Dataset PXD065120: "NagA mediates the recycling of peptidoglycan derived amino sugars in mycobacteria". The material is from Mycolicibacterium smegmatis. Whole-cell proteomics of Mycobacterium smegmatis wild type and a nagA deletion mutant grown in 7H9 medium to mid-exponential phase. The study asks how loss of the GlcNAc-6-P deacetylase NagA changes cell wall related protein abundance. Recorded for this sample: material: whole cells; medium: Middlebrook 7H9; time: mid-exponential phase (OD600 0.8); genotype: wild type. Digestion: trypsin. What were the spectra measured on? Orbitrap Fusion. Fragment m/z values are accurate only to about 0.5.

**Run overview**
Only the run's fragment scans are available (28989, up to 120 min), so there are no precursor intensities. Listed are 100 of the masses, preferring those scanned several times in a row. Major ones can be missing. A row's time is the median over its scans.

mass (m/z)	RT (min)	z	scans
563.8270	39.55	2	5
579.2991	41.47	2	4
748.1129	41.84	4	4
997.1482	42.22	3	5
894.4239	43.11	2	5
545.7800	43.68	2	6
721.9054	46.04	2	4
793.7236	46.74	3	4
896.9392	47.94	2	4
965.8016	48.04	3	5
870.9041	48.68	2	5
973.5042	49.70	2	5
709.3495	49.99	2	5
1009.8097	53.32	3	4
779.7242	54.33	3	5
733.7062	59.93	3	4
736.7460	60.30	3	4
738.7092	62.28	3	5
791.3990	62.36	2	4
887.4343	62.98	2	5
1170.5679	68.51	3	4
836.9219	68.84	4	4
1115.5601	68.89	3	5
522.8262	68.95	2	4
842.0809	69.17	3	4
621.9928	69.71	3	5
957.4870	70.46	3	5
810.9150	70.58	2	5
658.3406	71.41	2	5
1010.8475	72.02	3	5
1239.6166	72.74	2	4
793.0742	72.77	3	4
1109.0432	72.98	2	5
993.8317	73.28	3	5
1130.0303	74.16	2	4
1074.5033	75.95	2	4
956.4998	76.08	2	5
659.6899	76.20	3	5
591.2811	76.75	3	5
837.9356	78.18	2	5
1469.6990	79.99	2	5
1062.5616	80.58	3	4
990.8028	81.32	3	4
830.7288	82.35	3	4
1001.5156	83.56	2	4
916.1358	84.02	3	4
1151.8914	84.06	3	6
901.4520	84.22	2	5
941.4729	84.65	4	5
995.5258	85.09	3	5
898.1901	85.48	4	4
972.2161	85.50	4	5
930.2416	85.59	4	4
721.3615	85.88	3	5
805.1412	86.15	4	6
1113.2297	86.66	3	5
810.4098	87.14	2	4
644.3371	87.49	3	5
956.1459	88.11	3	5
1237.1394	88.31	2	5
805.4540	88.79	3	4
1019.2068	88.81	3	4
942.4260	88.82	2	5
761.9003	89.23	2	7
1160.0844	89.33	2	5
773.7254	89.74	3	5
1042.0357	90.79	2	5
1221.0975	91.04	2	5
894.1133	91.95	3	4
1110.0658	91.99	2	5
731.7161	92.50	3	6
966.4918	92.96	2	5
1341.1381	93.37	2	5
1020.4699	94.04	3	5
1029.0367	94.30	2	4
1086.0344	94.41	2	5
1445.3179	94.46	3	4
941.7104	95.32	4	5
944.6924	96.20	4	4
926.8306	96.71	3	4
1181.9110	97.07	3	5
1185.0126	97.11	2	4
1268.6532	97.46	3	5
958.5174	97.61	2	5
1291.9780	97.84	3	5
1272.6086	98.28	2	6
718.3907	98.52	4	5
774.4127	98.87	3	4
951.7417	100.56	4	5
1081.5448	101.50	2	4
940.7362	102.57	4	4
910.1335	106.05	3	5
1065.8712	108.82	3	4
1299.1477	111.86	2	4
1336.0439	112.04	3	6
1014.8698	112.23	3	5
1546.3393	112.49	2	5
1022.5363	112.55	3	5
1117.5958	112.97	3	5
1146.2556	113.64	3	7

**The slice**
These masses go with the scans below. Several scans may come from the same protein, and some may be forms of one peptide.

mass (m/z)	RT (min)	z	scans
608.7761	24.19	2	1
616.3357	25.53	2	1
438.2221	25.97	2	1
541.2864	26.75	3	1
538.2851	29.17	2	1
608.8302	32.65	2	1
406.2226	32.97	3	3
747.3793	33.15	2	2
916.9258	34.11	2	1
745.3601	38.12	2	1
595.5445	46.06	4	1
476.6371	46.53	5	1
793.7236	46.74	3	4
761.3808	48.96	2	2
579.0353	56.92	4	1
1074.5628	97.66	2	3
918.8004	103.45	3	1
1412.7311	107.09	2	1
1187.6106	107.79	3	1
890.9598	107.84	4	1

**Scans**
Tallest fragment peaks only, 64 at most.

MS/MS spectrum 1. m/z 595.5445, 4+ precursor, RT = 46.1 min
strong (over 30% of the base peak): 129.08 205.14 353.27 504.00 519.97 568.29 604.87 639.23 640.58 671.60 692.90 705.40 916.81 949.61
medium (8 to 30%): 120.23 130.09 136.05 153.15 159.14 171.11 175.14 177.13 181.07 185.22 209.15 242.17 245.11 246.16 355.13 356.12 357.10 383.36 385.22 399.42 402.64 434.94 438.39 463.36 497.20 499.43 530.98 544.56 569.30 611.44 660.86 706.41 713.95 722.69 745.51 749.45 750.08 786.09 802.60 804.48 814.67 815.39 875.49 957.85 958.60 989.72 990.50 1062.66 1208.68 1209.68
Rank 1: FGVPM(ox)GFGGPHAGYLAVHANHAR - 0.99
Labelled peaks: 175.14 is y1, 246.16 is y2, 497.20 is y4, 568.29 is y5, 705.40 is y6, 353.27 is y6 2+, 804.48 is y7, 875.49 is y8, 438.39 is y8 2+, 1208.68 is y11, 604.87 is y11 2+, 640.58 is y12 2+, 786.09 is y15 2+, 814.67 is y16 2+, 916.81 is y18 2+, 611.44 is y18 3+, 692.90 is y20 3+, 205.14 is b2, 177.13 is a2, 136.05 is immonium Y, 569.30 is y5 13C, 706.41 is y6 13C, 1209.68 is y11 13C

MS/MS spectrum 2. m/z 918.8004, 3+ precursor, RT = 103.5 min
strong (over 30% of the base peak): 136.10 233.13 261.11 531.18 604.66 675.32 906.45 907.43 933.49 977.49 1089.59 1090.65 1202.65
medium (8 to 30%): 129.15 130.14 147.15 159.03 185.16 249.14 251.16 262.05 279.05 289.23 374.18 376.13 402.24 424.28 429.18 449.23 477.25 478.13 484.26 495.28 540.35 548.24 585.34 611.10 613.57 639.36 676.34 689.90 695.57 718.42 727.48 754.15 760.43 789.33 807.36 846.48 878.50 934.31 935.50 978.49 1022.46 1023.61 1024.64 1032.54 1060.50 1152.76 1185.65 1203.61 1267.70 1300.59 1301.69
Rank 1: HIGPDESAVATM(ox)LDVIGVSSLDELAAK - 0.99
Labelled peaks: 147.15 is y1, 289.23 is y3, 402.24 is y4, 531.18 is y5, 846.48 is y8, 933.49 is y9, 1032.54 is y10, 1089.59 is y11, 1202.65 is y12, 251.16 is b2, 261.11 is b5 2+, 807.36 is b8, 906.45 is b9, 977.49 is b10, 613.57 is b12 2+, 727.48 is b14 2+, 129.15 is y1-H2O, 1185.65 is y12-NH3, 233.13 is b2-H2O, 789.33 is b8-H2O, 1060.50 is b11-H2O, 718.42 is b14-H2O 2+ or b7-H2O, 934.31 is y9 13C, 978.49 is b10 13C, 1203.61 is y12 13C

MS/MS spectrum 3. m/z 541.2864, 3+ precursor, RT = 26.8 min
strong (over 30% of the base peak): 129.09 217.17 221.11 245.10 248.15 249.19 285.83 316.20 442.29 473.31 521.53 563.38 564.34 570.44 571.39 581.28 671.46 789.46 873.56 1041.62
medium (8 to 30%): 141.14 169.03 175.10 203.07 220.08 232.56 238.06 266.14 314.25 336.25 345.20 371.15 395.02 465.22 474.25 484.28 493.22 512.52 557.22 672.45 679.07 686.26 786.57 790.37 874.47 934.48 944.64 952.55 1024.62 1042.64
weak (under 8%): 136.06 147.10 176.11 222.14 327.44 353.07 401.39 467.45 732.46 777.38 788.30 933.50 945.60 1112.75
Rank 1: QHPFAPASDTPGLRK - 0.99
Labelled peaks: 147.10 is y1, 473.31 is y4, 570.44 is y5, 285.83 is y5 2+, 671.46 is y6, 336.25 is y6 2+, 786.57 is y7, 873.56 is y8, 944.64 is y9, 1041.62 is y10, 521.53 is y10 2+, 1112.75 is y11, 557.22 is y11 2+, 679.07 is y13 2+, 266.14 is b2, 581.28 is b5, 129.09 is y1-H2O, 1024.62 is y10-NH3, 512.52 is y10-H2O 2+, 248.15 is b2-H2O, 345.20 is b3-H2O, 493.22 is b4-NH3, 732.46 is b7-NH3, 933.50 is b9-H2O, 934.48 is b9-NH3, 467.45 is b9-H2O 2+, 474.25 is y4 13C, 571.39 is y5 13C, 672.45 is y6 13C, 874.47 is y8 13C, 945.60 is y9 13C, 1042.64 is y10 13C

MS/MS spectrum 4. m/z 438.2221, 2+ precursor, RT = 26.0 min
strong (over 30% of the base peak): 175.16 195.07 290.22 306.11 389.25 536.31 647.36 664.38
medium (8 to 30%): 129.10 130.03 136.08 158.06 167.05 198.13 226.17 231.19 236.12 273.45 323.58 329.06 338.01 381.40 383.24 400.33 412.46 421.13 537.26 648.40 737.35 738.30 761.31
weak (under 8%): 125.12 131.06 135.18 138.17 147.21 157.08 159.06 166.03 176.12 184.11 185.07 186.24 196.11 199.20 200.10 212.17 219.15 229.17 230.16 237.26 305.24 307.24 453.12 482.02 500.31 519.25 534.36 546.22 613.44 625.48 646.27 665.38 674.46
Rank 1: NPQFVDR - 0.99
Labelled peaks: 175.16 is y1, 290.22 is y2, 389.25 is y3, 536.31 is y4, 664.38 is y5, 761.31 is y6, 381.40 is y6 2+, 212.17 is b2, 157.08 is y1-H2O, 158.06 is y1-NH3, 519.25 is y4-NH3, 646.27 is y5-H2O, 647.36 is y5-NH3, 195.07 is b2-NH3, 184.11 is a2, 537.26 is y4 13C, 648.40 is y5-NH3 13C, 665.38 is y5 13C

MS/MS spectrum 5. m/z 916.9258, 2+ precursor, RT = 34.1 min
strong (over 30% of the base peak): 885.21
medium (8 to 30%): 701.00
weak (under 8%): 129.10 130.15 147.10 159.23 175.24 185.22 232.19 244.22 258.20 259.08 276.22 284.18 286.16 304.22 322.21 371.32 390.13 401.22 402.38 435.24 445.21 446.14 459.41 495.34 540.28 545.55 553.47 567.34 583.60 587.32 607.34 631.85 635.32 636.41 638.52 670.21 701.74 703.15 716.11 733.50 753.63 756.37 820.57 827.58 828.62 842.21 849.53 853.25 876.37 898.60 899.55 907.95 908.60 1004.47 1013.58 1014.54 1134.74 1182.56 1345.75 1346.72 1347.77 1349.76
Rank 1: REDGEPITDAQIADM(ox)R - 0.90
Labelled peaks: 175.24 is y1, 322.21 is y2, 286.16 is b2, 401.22 is b3, 587.32 is b5, 898.60 is b8, 1013.58 is b9, 304.22 is y2-H2O, 129.10 is a1, 258.20 is a2, 907.95 is precursor-H2O 2+

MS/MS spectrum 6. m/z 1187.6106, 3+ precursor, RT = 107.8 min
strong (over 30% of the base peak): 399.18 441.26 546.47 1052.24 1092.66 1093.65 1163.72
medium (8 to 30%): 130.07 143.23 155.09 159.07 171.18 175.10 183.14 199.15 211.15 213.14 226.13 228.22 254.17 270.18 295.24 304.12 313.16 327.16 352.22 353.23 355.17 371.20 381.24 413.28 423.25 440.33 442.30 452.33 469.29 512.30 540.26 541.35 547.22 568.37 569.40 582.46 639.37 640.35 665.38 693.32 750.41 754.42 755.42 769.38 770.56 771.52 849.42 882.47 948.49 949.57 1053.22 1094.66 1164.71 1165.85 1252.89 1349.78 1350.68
Rank 1: GLPDGEFFGVVVQLPGASGAVVDWAPLIEQAHER - 0.90
Labelled peaks: 175.10 is y1, 304.12 is y2, 441.26 is y3, 512.30 is y4, 640.35 is y5, 769.38 is y6, 882.47 is y7, 1092.66 is y9, 1163.72 is y10, 582.46 is y10 2+, 1052.24 is y20 2+, 171.18 is b2, 440.33 is b5, 569.40 is b6, 143.23 is a2, 1349.78 is y11 or y26 2+, 159.07 is immonium W, 442.30 is y3 13C, 1093.65 is y9 13C, 1164.71 is y10 13C

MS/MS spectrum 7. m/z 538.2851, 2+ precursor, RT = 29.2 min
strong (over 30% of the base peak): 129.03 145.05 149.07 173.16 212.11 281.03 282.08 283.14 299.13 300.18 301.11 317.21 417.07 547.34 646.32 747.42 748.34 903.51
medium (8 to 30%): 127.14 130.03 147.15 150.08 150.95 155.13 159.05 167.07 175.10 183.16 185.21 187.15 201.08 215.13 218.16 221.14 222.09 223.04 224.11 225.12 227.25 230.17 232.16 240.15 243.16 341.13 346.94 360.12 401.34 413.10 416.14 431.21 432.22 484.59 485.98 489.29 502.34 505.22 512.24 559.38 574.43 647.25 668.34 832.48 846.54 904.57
Rank 1: ATGVTVDDVAK - 0.99
Labelled peaks: 147.15 is y1, 218.16 is y2, 317.21 is y3, 432.22 is y4, 547.34 is y5, 646.32 is y6, 747.42 is y7, 846.54 is y8, 903.51 is y9, 173.16 is b2, 230.17 is b3, 129.03 is y1-H2O, 299.13 is y3-H2O, 155.13 is b2-H2O, 212.11 is b3-H2O, 145.05 is a2, 647.25 is y6 13C, 748.34 is y7 13C, 904.57 is y9 13C

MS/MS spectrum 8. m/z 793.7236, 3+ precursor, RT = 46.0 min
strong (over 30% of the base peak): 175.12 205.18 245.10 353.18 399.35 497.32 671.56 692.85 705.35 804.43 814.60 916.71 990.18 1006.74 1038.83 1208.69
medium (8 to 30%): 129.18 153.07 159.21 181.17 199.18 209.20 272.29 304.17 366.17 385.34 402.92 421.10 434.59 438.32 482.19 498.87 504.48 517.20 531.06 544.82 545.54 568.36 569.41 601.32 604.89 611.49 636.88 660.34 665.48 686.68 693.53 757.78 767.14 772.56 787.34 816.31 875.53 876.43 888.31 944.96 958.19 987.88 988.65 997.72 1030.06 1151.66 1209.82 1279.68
The same neutral mass as scan 1, in a different charge state and at about the same time. Shared peaks include scan 1's y7, y8, y8 2+, y11, y16 2+, y18 2+, y18 3+ and y20 3+.
Rank 1: FGVPM(ox)GFGGPHAGYLAVHANHAR - 0.99
Labelled peaks: 175.12 is y1, 497.32 is y4, 568.36 is y5, 705.35 is y6, 353.18 is y6 2+, 804.43 is y7, 402.92 is y7 2+, 875.53 is y8, 438.32 is y8 2+, 988.65 is y9, 1151.66 is y10, 1208.69 is y11, 1279.68 is y12, 757.78 is y14 2+, 814.60 is y16 2+, 888.31 is y17 2+, 916.71 is y18 2+, 611.49 is y18 3+, 990.18 is y19 2+, 1038.83 is y20 2+, 692.85 is y20 3+, 205.18 is b2, 304.17 is b3, 604.89 is y11 2+ or b18 3+, 569.41 is y5 13C, 876.43 is y8 13C, 1209.82 is y11 13C

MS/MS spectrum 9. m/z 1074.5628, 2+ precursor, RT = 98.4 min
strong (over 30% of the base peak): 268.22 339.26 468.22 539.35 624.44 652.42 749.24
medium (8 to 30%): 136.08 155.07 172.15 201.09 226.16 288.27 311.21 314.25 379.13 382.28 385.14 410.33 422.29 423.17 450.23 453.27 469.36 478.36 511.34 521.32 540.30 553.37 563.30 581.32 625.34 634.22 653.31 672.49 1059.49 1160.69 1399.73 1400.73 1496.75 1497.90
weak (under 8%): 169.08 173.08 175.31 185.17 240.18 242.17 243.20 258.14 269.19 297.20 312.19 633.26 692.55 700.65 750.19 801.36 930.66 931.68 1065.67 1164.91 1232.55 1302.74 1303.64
Rank 1: APGLAELPPAATEEEALAELR - 0.99
Labelled peaks: 175.31 is y1, 288.27 is y2, 672.49 is y6, 801.36 is y7, 930.66 is y8, 1059.49 is y9, 1160.69 is y10, 1302.74 is y12, 1399.73 is y13, 700.65 is y13 2+, 1496.75 is y14, 749.24 is y14 2+, 169.08 is b2, 226.16 is b3, 339.26 is b4, 410.33 is b5, 539.35 is b6, 652.42 is b7, 521.32 is b6-H2O, 311.21 is a4, 382.28 is a5, 511.34 is a6, 624.44 is a7, 1065.67 is precursor-H2O 2+, 540.30 is b6 13C, 1400.73 is y13 13C, 1497.90 is y14 13C

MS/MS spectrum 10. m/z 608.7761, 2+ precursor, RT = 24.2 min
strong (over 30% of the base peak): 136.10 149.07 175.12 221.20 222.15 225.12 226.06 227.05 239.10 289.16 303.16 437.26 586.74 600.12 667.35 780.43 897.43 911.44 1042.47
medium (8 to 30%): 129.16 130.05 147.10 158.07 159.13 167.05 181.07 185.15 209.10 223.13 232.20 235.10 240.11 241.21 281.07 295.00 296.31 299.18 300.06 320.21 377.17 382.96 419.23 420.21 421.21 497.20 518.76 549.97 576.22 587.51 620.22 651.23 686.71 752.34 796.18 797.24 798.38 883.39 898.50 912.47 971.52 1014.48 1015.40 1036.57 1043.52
Rank 1: YRTETEMMR - 0.99
Labelled peaks: 175.12 is y1, 437.26 is y3, 667.35 is y5, 897.43 is y7, 320.21 is b2, 421.21 is b3, 651.23 is b5, 780.43 is b6, 911.44 is b7, 1042.47 is b8, 289.16 is y2-NH3, 419.23 is y3-H2O, 303.16 is b2-NH3, 1014.48 is a8, 600.12 is precursor-H2O 2+, 898.50 is y7 13C, 912.47 is b7 13C, 1043.52 is b8 13C

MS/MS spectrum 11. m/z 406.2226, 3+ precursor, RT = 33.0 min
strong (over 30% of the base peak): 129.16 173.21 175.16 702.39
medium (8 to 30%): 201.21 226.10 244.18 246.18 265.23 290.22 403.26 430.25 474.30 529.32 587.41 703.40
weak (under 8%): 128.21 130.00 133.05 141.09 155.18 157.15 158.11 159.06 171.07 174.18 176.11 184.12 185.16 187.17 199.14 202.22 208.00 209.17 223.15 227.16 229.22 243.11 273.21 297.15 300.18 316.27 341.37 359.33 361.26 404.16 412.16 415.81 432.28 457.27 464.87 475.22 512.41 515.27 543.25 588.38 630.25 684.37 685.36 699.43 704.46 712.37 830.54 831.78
Rank 1: SLADKDIALDR - 0.99
Labelled peaks: 175.16 is y1, 290.22 is y2, 403.26 is y3, 474.30 is y4, 587.41 is y5, 702.39 is y6, 830.54 is y7, 415.81 is y7 2+, 201.21 is b2, 515.27 is b5, 630.25 is b6, 157.15 is y1-H2O, 158.11 is y1-NH3, 457.27 is y4-NH3, 684.37 is y6-H2O, 173.21 is a2, 244.18 is a3, 404.16 is y3 13C, 475.22 is y4 13C, 588.38 is y5 13C, 703.40 is y6 13C

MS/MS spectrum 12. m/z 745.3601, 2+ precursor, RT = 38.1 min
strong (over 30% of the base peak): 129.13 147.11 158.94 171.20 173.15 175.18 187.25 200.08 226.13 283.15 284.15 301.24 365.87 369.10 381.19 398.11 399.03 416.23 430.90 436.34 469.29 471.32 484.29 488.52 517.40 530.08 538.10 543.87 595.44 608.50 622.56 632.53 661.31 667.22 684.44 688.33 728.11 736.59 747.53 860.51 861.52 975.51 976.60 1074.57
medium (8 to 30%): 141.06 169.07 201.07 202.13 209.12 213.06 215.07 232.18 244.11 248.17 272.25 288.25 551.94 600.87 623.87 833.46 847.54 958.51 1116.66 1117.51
Rank 1: ENGDVDLDDLRTK - 0.99
Labelled peaks: 147.11 is y1, 248.17 is y2, 517.40 is y4, 632.53 is y5, 747.53 is y6, 860.51 is y7, 430.90 is y7 2+, 975.51 is y8, 488.52 is y8 2+, 1074.57 is y9, 538.10 is y9 2+, 595.44 is y10 2+, 623.87 is y11 2+, 244.11 is b2, 301.24 is b3, 416.23 is b4, 129.13 is y1-H2O, 958.51 is y8-NH3, 226.13 is b2-H2O, 283.15 is b3-H2O, 736.59 is precursor-H2O 2+, 861.52 is y7 13C, 976.60 is y8 13C

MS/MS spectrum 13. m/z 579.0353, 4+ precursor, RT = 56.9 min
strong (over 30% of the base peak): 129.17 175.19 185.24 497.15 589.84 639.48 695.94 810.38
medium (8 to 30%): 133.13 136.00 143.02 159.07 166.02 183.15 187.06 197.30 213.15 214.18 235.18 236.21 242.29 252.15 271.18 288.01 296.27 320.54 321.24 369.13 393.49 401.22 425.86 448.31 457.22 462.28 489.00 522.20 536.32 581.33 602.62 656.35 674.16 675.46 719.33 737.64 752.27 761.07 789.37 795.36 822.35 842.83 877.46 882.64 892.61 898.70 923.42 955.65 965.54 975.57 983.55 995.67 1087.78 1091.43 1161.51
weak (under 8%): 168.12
Rank 1: GAPHTADC(cam)LLVADWNRPYTR - 0.90
Labelled peaks: 175.19 is y1, 536.32 is y4, 497.15 is y7 2+, 589.84 is y9 2+, 639.48 is y10 2+, 695.94 is y11 2+, 129.17 is b2, 810.38 is b8, 923.42 is b9, 462.28 is b9 2+, 675.46 is y5-NH3, 789.37 is y6-NH3, 975.57 is y7-NH3, 1161.51 is y9-NH3, 136.00 is immonium Y, 159.07 is immonium W

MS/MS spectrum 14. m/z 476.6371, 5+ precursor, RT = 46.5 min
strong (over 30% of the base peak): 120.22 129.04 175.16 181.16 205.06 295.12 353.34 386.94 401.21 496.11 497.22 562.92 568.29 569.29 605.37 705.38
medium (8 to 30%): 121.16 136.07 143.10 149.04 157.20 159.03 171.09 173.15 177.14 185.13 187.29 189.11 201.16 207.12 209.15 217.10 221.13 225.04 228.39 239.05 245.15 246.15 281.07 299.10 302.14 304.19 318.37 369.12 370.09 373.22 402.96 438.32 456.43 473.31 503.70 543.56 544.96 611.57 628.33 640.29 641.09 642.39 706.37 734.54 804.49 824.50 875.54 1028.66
The same neutral mass as scan 8, at another charge. Shared peaks include that scan's b3, y1, y5, y6, y6 2+, y7, y8 and y8 2+.
Rank 1: FGVPM(ox)GFGGPHAGYLAVHANHAR - 0.99
Labelled peaks: 175.16 is y1, 246.15 is y2, 568.29 is y5, 705.38 is y6, 353.34 is y6 2+, 804.49 is y7, 875.54 is y8, 438.32 is y8 2+, 640.29 is y12 2+, 543.56 is y16 3+, 205.06 is b2, 304.19 is b3, 401.21 is b4, 177.14 is a2, 373.22 is a4, 120.22 is immonium F, 136.07 is immonium Y, 569.29 is y5 13C, 706.37 is y6 13C

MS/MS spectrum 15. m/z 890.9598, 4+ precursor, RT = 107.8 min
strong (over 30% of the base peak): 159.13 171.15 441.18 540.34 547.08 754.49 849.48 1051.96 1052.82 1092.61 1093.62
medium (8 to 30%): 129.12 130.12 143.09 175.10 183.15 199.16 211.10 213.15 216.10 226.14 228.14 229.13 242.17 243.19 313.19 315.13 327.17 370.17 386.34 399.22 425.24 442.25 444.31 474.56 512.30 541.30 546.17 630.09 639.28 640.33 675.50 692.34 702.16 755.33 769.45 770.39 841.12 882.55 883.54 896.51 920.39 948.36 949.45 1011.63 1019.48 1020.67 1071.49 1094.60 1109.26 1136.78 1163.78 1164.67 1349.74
The same neutral mass as scan 6, in a different charge state and at about the same time. Recurring here: scan 6's y1, y3, y4, y5, y6, y7, y9 and y20 2+.
Rank 1: GLPDGEFFGVVVQLPGASGAVVDWAPLIEQAHER - 0.90
Labelled peaks: 175.10 is y1, 441.18 is y3, 512.30 is y4, 640.33 is y5, 769.45 is y6, 882.55 is y7, 1092.61 is y9, 547.08 is y9 2+, 1349.74 is y11, 675.50 is y11 2+, 1051.96 is y20 2+, 171.15 is b2, 920.39 is b9, 1019.48 is b10, 143.09 is a2, 1163.78 is y10 or y22-H2O 2+, 159.13 is immonium W, 442.25 is y3 13C, 1093.62 is y9 13C

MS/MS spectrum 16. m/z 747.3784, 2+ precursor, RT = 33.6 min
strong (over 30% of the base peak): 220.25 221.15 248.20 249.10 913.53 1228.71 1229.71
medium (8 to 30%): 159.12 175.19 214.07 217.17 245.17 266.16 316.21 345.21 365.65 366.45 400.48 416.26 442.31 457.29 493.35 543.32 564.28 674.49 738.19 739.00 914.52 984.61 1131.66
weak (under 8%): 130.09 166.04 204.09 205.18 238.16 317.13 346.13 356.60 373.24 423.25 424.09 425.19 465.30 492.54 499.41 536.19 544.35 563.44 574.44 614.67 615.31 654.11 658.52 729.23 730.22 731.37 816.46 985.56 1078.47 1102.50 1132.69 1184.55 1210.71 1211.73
Against scan 3, this peptide measures about 128.10 Da lighter. Recurring here: that scan's b2. Moved by the same mass: scan 3's y5 to 442.31 (y4 here), y6 to 543.32 (y5 here), y7 to 658.52 (y6 here), y9 to 816.46 (y8 here), y10 to 913.53 (y9 here).
Rank 1: QHPFAPASDTPGLR - 0.99
Labelled peaks: 175.19 is y1, 442.31 is y4, 543.32 is y5, 658.52 is y6, 373.24 is y7 2+, 816.46 is y8, 913.53 is y9, 457.29 is y9 2+, 984.61 is y10, 1131.66 is y11, 1228.71 is y12, 266.16 is b2, 1210.71 is y12-H2O, 1211.73 is y12-NH3, 674.49 is y13-H2O 2+, 248.20 is b2-H2O, 249.10 is b2-NH3, 563.44 is b5-H2O, 564.28 is b5-NH3, 238.16 is a2, 345.21 is b3-H2O or y3, 738.19 is precursor-H2O 2+, 544.35 is y5 13C, 914.52 is y9 13C, 985.56 is y10 13C, 1229.71 is y12 13C

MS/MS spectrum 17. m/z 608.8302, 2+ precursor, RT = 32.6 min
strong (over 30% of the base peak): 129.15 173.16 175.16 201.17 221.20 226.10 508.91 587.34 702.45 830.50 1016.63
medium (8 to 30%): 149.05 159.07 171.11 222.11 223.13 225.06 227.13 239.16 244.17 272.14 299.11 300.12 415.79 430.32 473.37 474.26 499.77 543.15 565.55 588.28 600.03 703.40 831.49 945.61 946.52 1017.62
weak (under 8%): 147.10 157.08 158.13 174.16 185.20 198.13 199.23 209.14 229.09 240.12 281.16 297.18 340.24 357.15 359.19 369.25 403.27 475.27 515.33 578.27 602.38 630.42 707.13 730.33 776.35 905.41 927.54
Same neutral mass as scan 11, at another charge and at about the same time. The peaks in common include scan 11's b6, y1, y3, y4, y5, y6, y7 and y7 2+.
Rank 1: SLADKDIALDR - 0.99
Labelled peaks: 175.16 is y1, 403.27 is y3, 474.26 is y4, 587.34 is y5, 702.45 is y6, 830.50 is y7, 415.79 is y7 2+, 945.61 is y8, 473.37 is y8 2+, 1016.63 is y9, 508.91 is y9 2+, 565.55 is y10 2+, 201.17 is b2, 515.33 is b5, 630.42 is b6, 157.08 is y1-H2O, 158.13 is y1-NH3, 499.77 is y9-H2O 2+, 369.25 is b4-H2O, 173.16 is a2, 244.17 is a3, 359.19 is a4, 602.38 is a6, 272.14 is b3 or y2-H2O, 600.03 is precursor-H2O 2+, 475.27 is y4 13C, 588.28 is y5 13C, 703.40 is y6 13C, 831.49 is y7 13C, 946.52 is y8 13C, 1017.62 is y9 13C

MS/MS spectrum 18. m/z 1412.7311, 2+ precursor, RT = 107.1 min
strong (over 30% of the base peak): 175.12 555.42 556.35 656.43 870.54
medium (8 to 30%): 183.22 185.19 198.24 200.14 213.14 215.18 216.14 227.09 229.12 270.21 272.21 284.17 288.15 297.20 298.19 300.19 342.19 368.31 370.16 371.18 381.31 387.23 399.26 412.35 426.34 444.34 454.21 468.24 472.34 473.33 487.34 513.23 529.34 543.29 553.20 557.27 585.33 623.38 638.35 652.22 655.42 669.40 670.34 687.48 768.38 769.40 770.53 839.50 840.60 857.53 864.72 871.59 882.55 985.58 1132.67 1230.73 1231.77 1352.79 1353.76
Rank 1: ALADTNTVAVSMIGQGYFDTLTPAVLR - 0.99
Labelled peaks: 175.12 is y1, 288.15 is y2, 387.23 is y3, 555.42 is y5, 656.43 is y6, 870.54 is y8, 985.58 is y9, 1132.67 is y10, 1352.79 is y12, 185.19 is b2, 371.18 is b4, 472.34 is b5, 687.48 is b7, 857.53 is b9, 270.21 is y2-H2O, 638.35 is y6-H2O, 454.21 is b5-H2O, 669.40 is b7-H2O, 768.38 is b8-H2O, 839.50 is b9-H2O, 444.34 is a5, 769.40 is b8-NH3 or y7, 556.35 is y5 13C, 871.59 is y8 13C

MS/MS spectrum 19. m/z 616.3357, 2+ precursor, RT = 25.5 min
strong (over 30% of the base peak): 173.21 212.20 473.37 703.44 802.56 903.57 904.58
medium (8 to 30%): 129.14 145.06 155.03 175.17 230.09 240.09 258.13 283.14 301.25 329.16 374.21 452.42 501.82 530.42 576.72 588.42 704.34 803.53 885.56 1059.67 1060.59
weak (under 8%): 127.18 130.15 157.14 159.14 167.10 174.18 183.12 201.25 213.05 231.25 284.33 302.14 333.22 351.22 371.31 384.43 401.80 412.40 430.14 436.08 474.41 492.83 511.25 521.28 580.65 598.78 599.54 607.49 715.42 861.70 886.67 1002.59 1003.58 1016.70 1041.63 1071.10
Relative to scan 7, this peptide measures about 156.10 Da heavier. The peaks in common include scan 7's b2 and b3. Shifted by that mass: that scan's y2 to 374.21 (y3 here), y3 to 473.37 (y4 here), y4 to 588.42 (y5 here), y5 to 703.44 (y6 here), y6 to 802.56 (y7 here).
Rank 1: ATGVTVDDVAKR - 0.99
Labelled peaks: 175.17 is y1, 374.21 is y3, 473.37 is y4, 588.42 is y5, 703.44 is y6, 802.56 is y7, 401.80 is y7 2+, 903.57 is y8, 452.42 is y8 2+, 1002.59 is y9, 501.82 is y9 2+, 1059.67 is y10, 530.42 is y10 2+, 173.21 is b2, 230.09 is b3, 329.16 is b4, 430.14 is b5, 157.14 is y1-H2O, 885.56 is y8-H2O, 1041.63 is y10-H2O, 155.03 is b2-H2O, 212.20 is b3-H2O, 412.40 is b5-H2O, 511.25 is b6-H2O, 145.06 is a2, 301.25 is a4, 607.49 is precursor-H2O 2+, 474.41 is y4 13C, 704.34 is y6 13C, 803.53 is y7 13C, 886.67 is y8-H2O 13C, 904.58 is y8 13C, 1060.59 is y10 13C

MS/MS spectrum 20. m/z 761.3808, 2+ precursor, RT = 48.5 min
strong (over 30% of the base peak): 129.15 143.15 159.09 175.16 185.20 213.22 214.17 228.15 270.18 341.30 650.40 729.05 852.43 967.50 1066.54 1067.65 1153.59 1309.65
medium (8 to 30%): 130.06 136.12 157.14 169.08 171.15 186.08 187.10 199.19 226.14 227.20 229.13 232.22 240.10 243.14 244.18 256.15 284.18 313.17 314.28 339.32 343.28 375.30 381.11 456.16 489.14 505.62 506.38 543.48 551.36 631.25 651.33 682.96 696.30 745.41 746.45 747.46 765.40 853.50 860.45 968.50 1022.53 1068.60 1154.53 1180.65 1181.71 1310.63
Rank 1: LVGVSVDSDGSPAYR - 0.99
Labelled peaks: 175.16 is y1, 506.38 is y4, 650.40 is y6, 765.40 is y7, 852.43 is y8, 967.50 is y9, 1066.54 is y10, 1153.59 is y11, 1309.65 is y13, 213.22 is b2, 270.18 is b3, 157.14 is y1-H2O, 185.20 is a2, 341.30 is a4, 136.12 is immonium Y, 651.33 is y6 13C, 853.50 is y8 13C, 968.50 is y9 13C, 1154.53 is y11 13C, 1310.63 is y13 13C

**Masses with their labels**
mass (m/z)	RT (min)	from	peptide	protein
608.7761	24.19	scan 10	YRTETEMMR	gcvP
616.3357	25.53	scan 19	ATGVTVDDVAKR	gcvP
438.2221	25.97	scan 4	NPQFVDR	gcvP
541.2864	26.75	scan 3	QHPFAPASDTPGLRK	gcvP
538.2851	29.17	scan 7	ATGVTVDDVAK	gcvP
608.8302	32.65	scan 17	SLADKDIALDR	gcvP
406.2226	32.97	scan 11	SLADKDIALDR	gcvP
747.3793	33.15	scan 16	QHPFAPASDTPGLR	gcvP
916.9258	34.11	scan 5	REDGEPITDAQIADM(ox)R	mmpL3
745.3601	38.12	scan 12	ENGDVDLDDLRTK	gcvP
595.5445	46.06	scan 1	FGVPM(ox)GFGGPHAGYLAVHANHAR	gcvP
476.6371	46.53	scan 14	FGVPM(ox)GFGGPHAGYLAVHANHAR	gcvP
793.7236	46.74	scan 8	FGVPM(ox)GFGGPHAGYLAVHANHAR	gcvP
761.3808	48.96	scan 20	LVGVSVDSDGSPAYR	gcvP
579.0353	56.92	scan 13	GAPHTADC(cam)LLVADWNRPYTR	gcvP
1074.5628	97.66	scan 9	APGLAELPPAATEEEALAELR	gcvP
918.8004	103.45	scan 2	HIGPDESAVATM(ox)LDVIGVSSLDELAAK	gcvP
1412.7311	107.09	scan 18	ALADTNTVAVSMIGQGYFDTLTPAVLR	gcvP
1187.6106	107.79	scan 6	GLPDGEFFGVVVQLPGASGAVVDWAPLIEQAHER	gcvP
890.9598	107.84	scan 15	GLPDGEFFGVVVQLPGASGAVVDWAPLIEQAHER	gcvP

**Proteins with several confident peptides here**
- Scans 1, 2, 3, 4, 6, 7, 8, 9, 10, 11, 12, 13, 14, 15, 16, 17, 18, 19 and 20: 15 peptides of Glycine dehydrogenase (decarboxylating) (gcvP, A0QYF7). These scans cover residues 9-42, 58-105, 211-244, 278-300, 306-320, 471-479, 483-493, 522-536, 615-627, 811-822 and 885-904 of its 946 residues.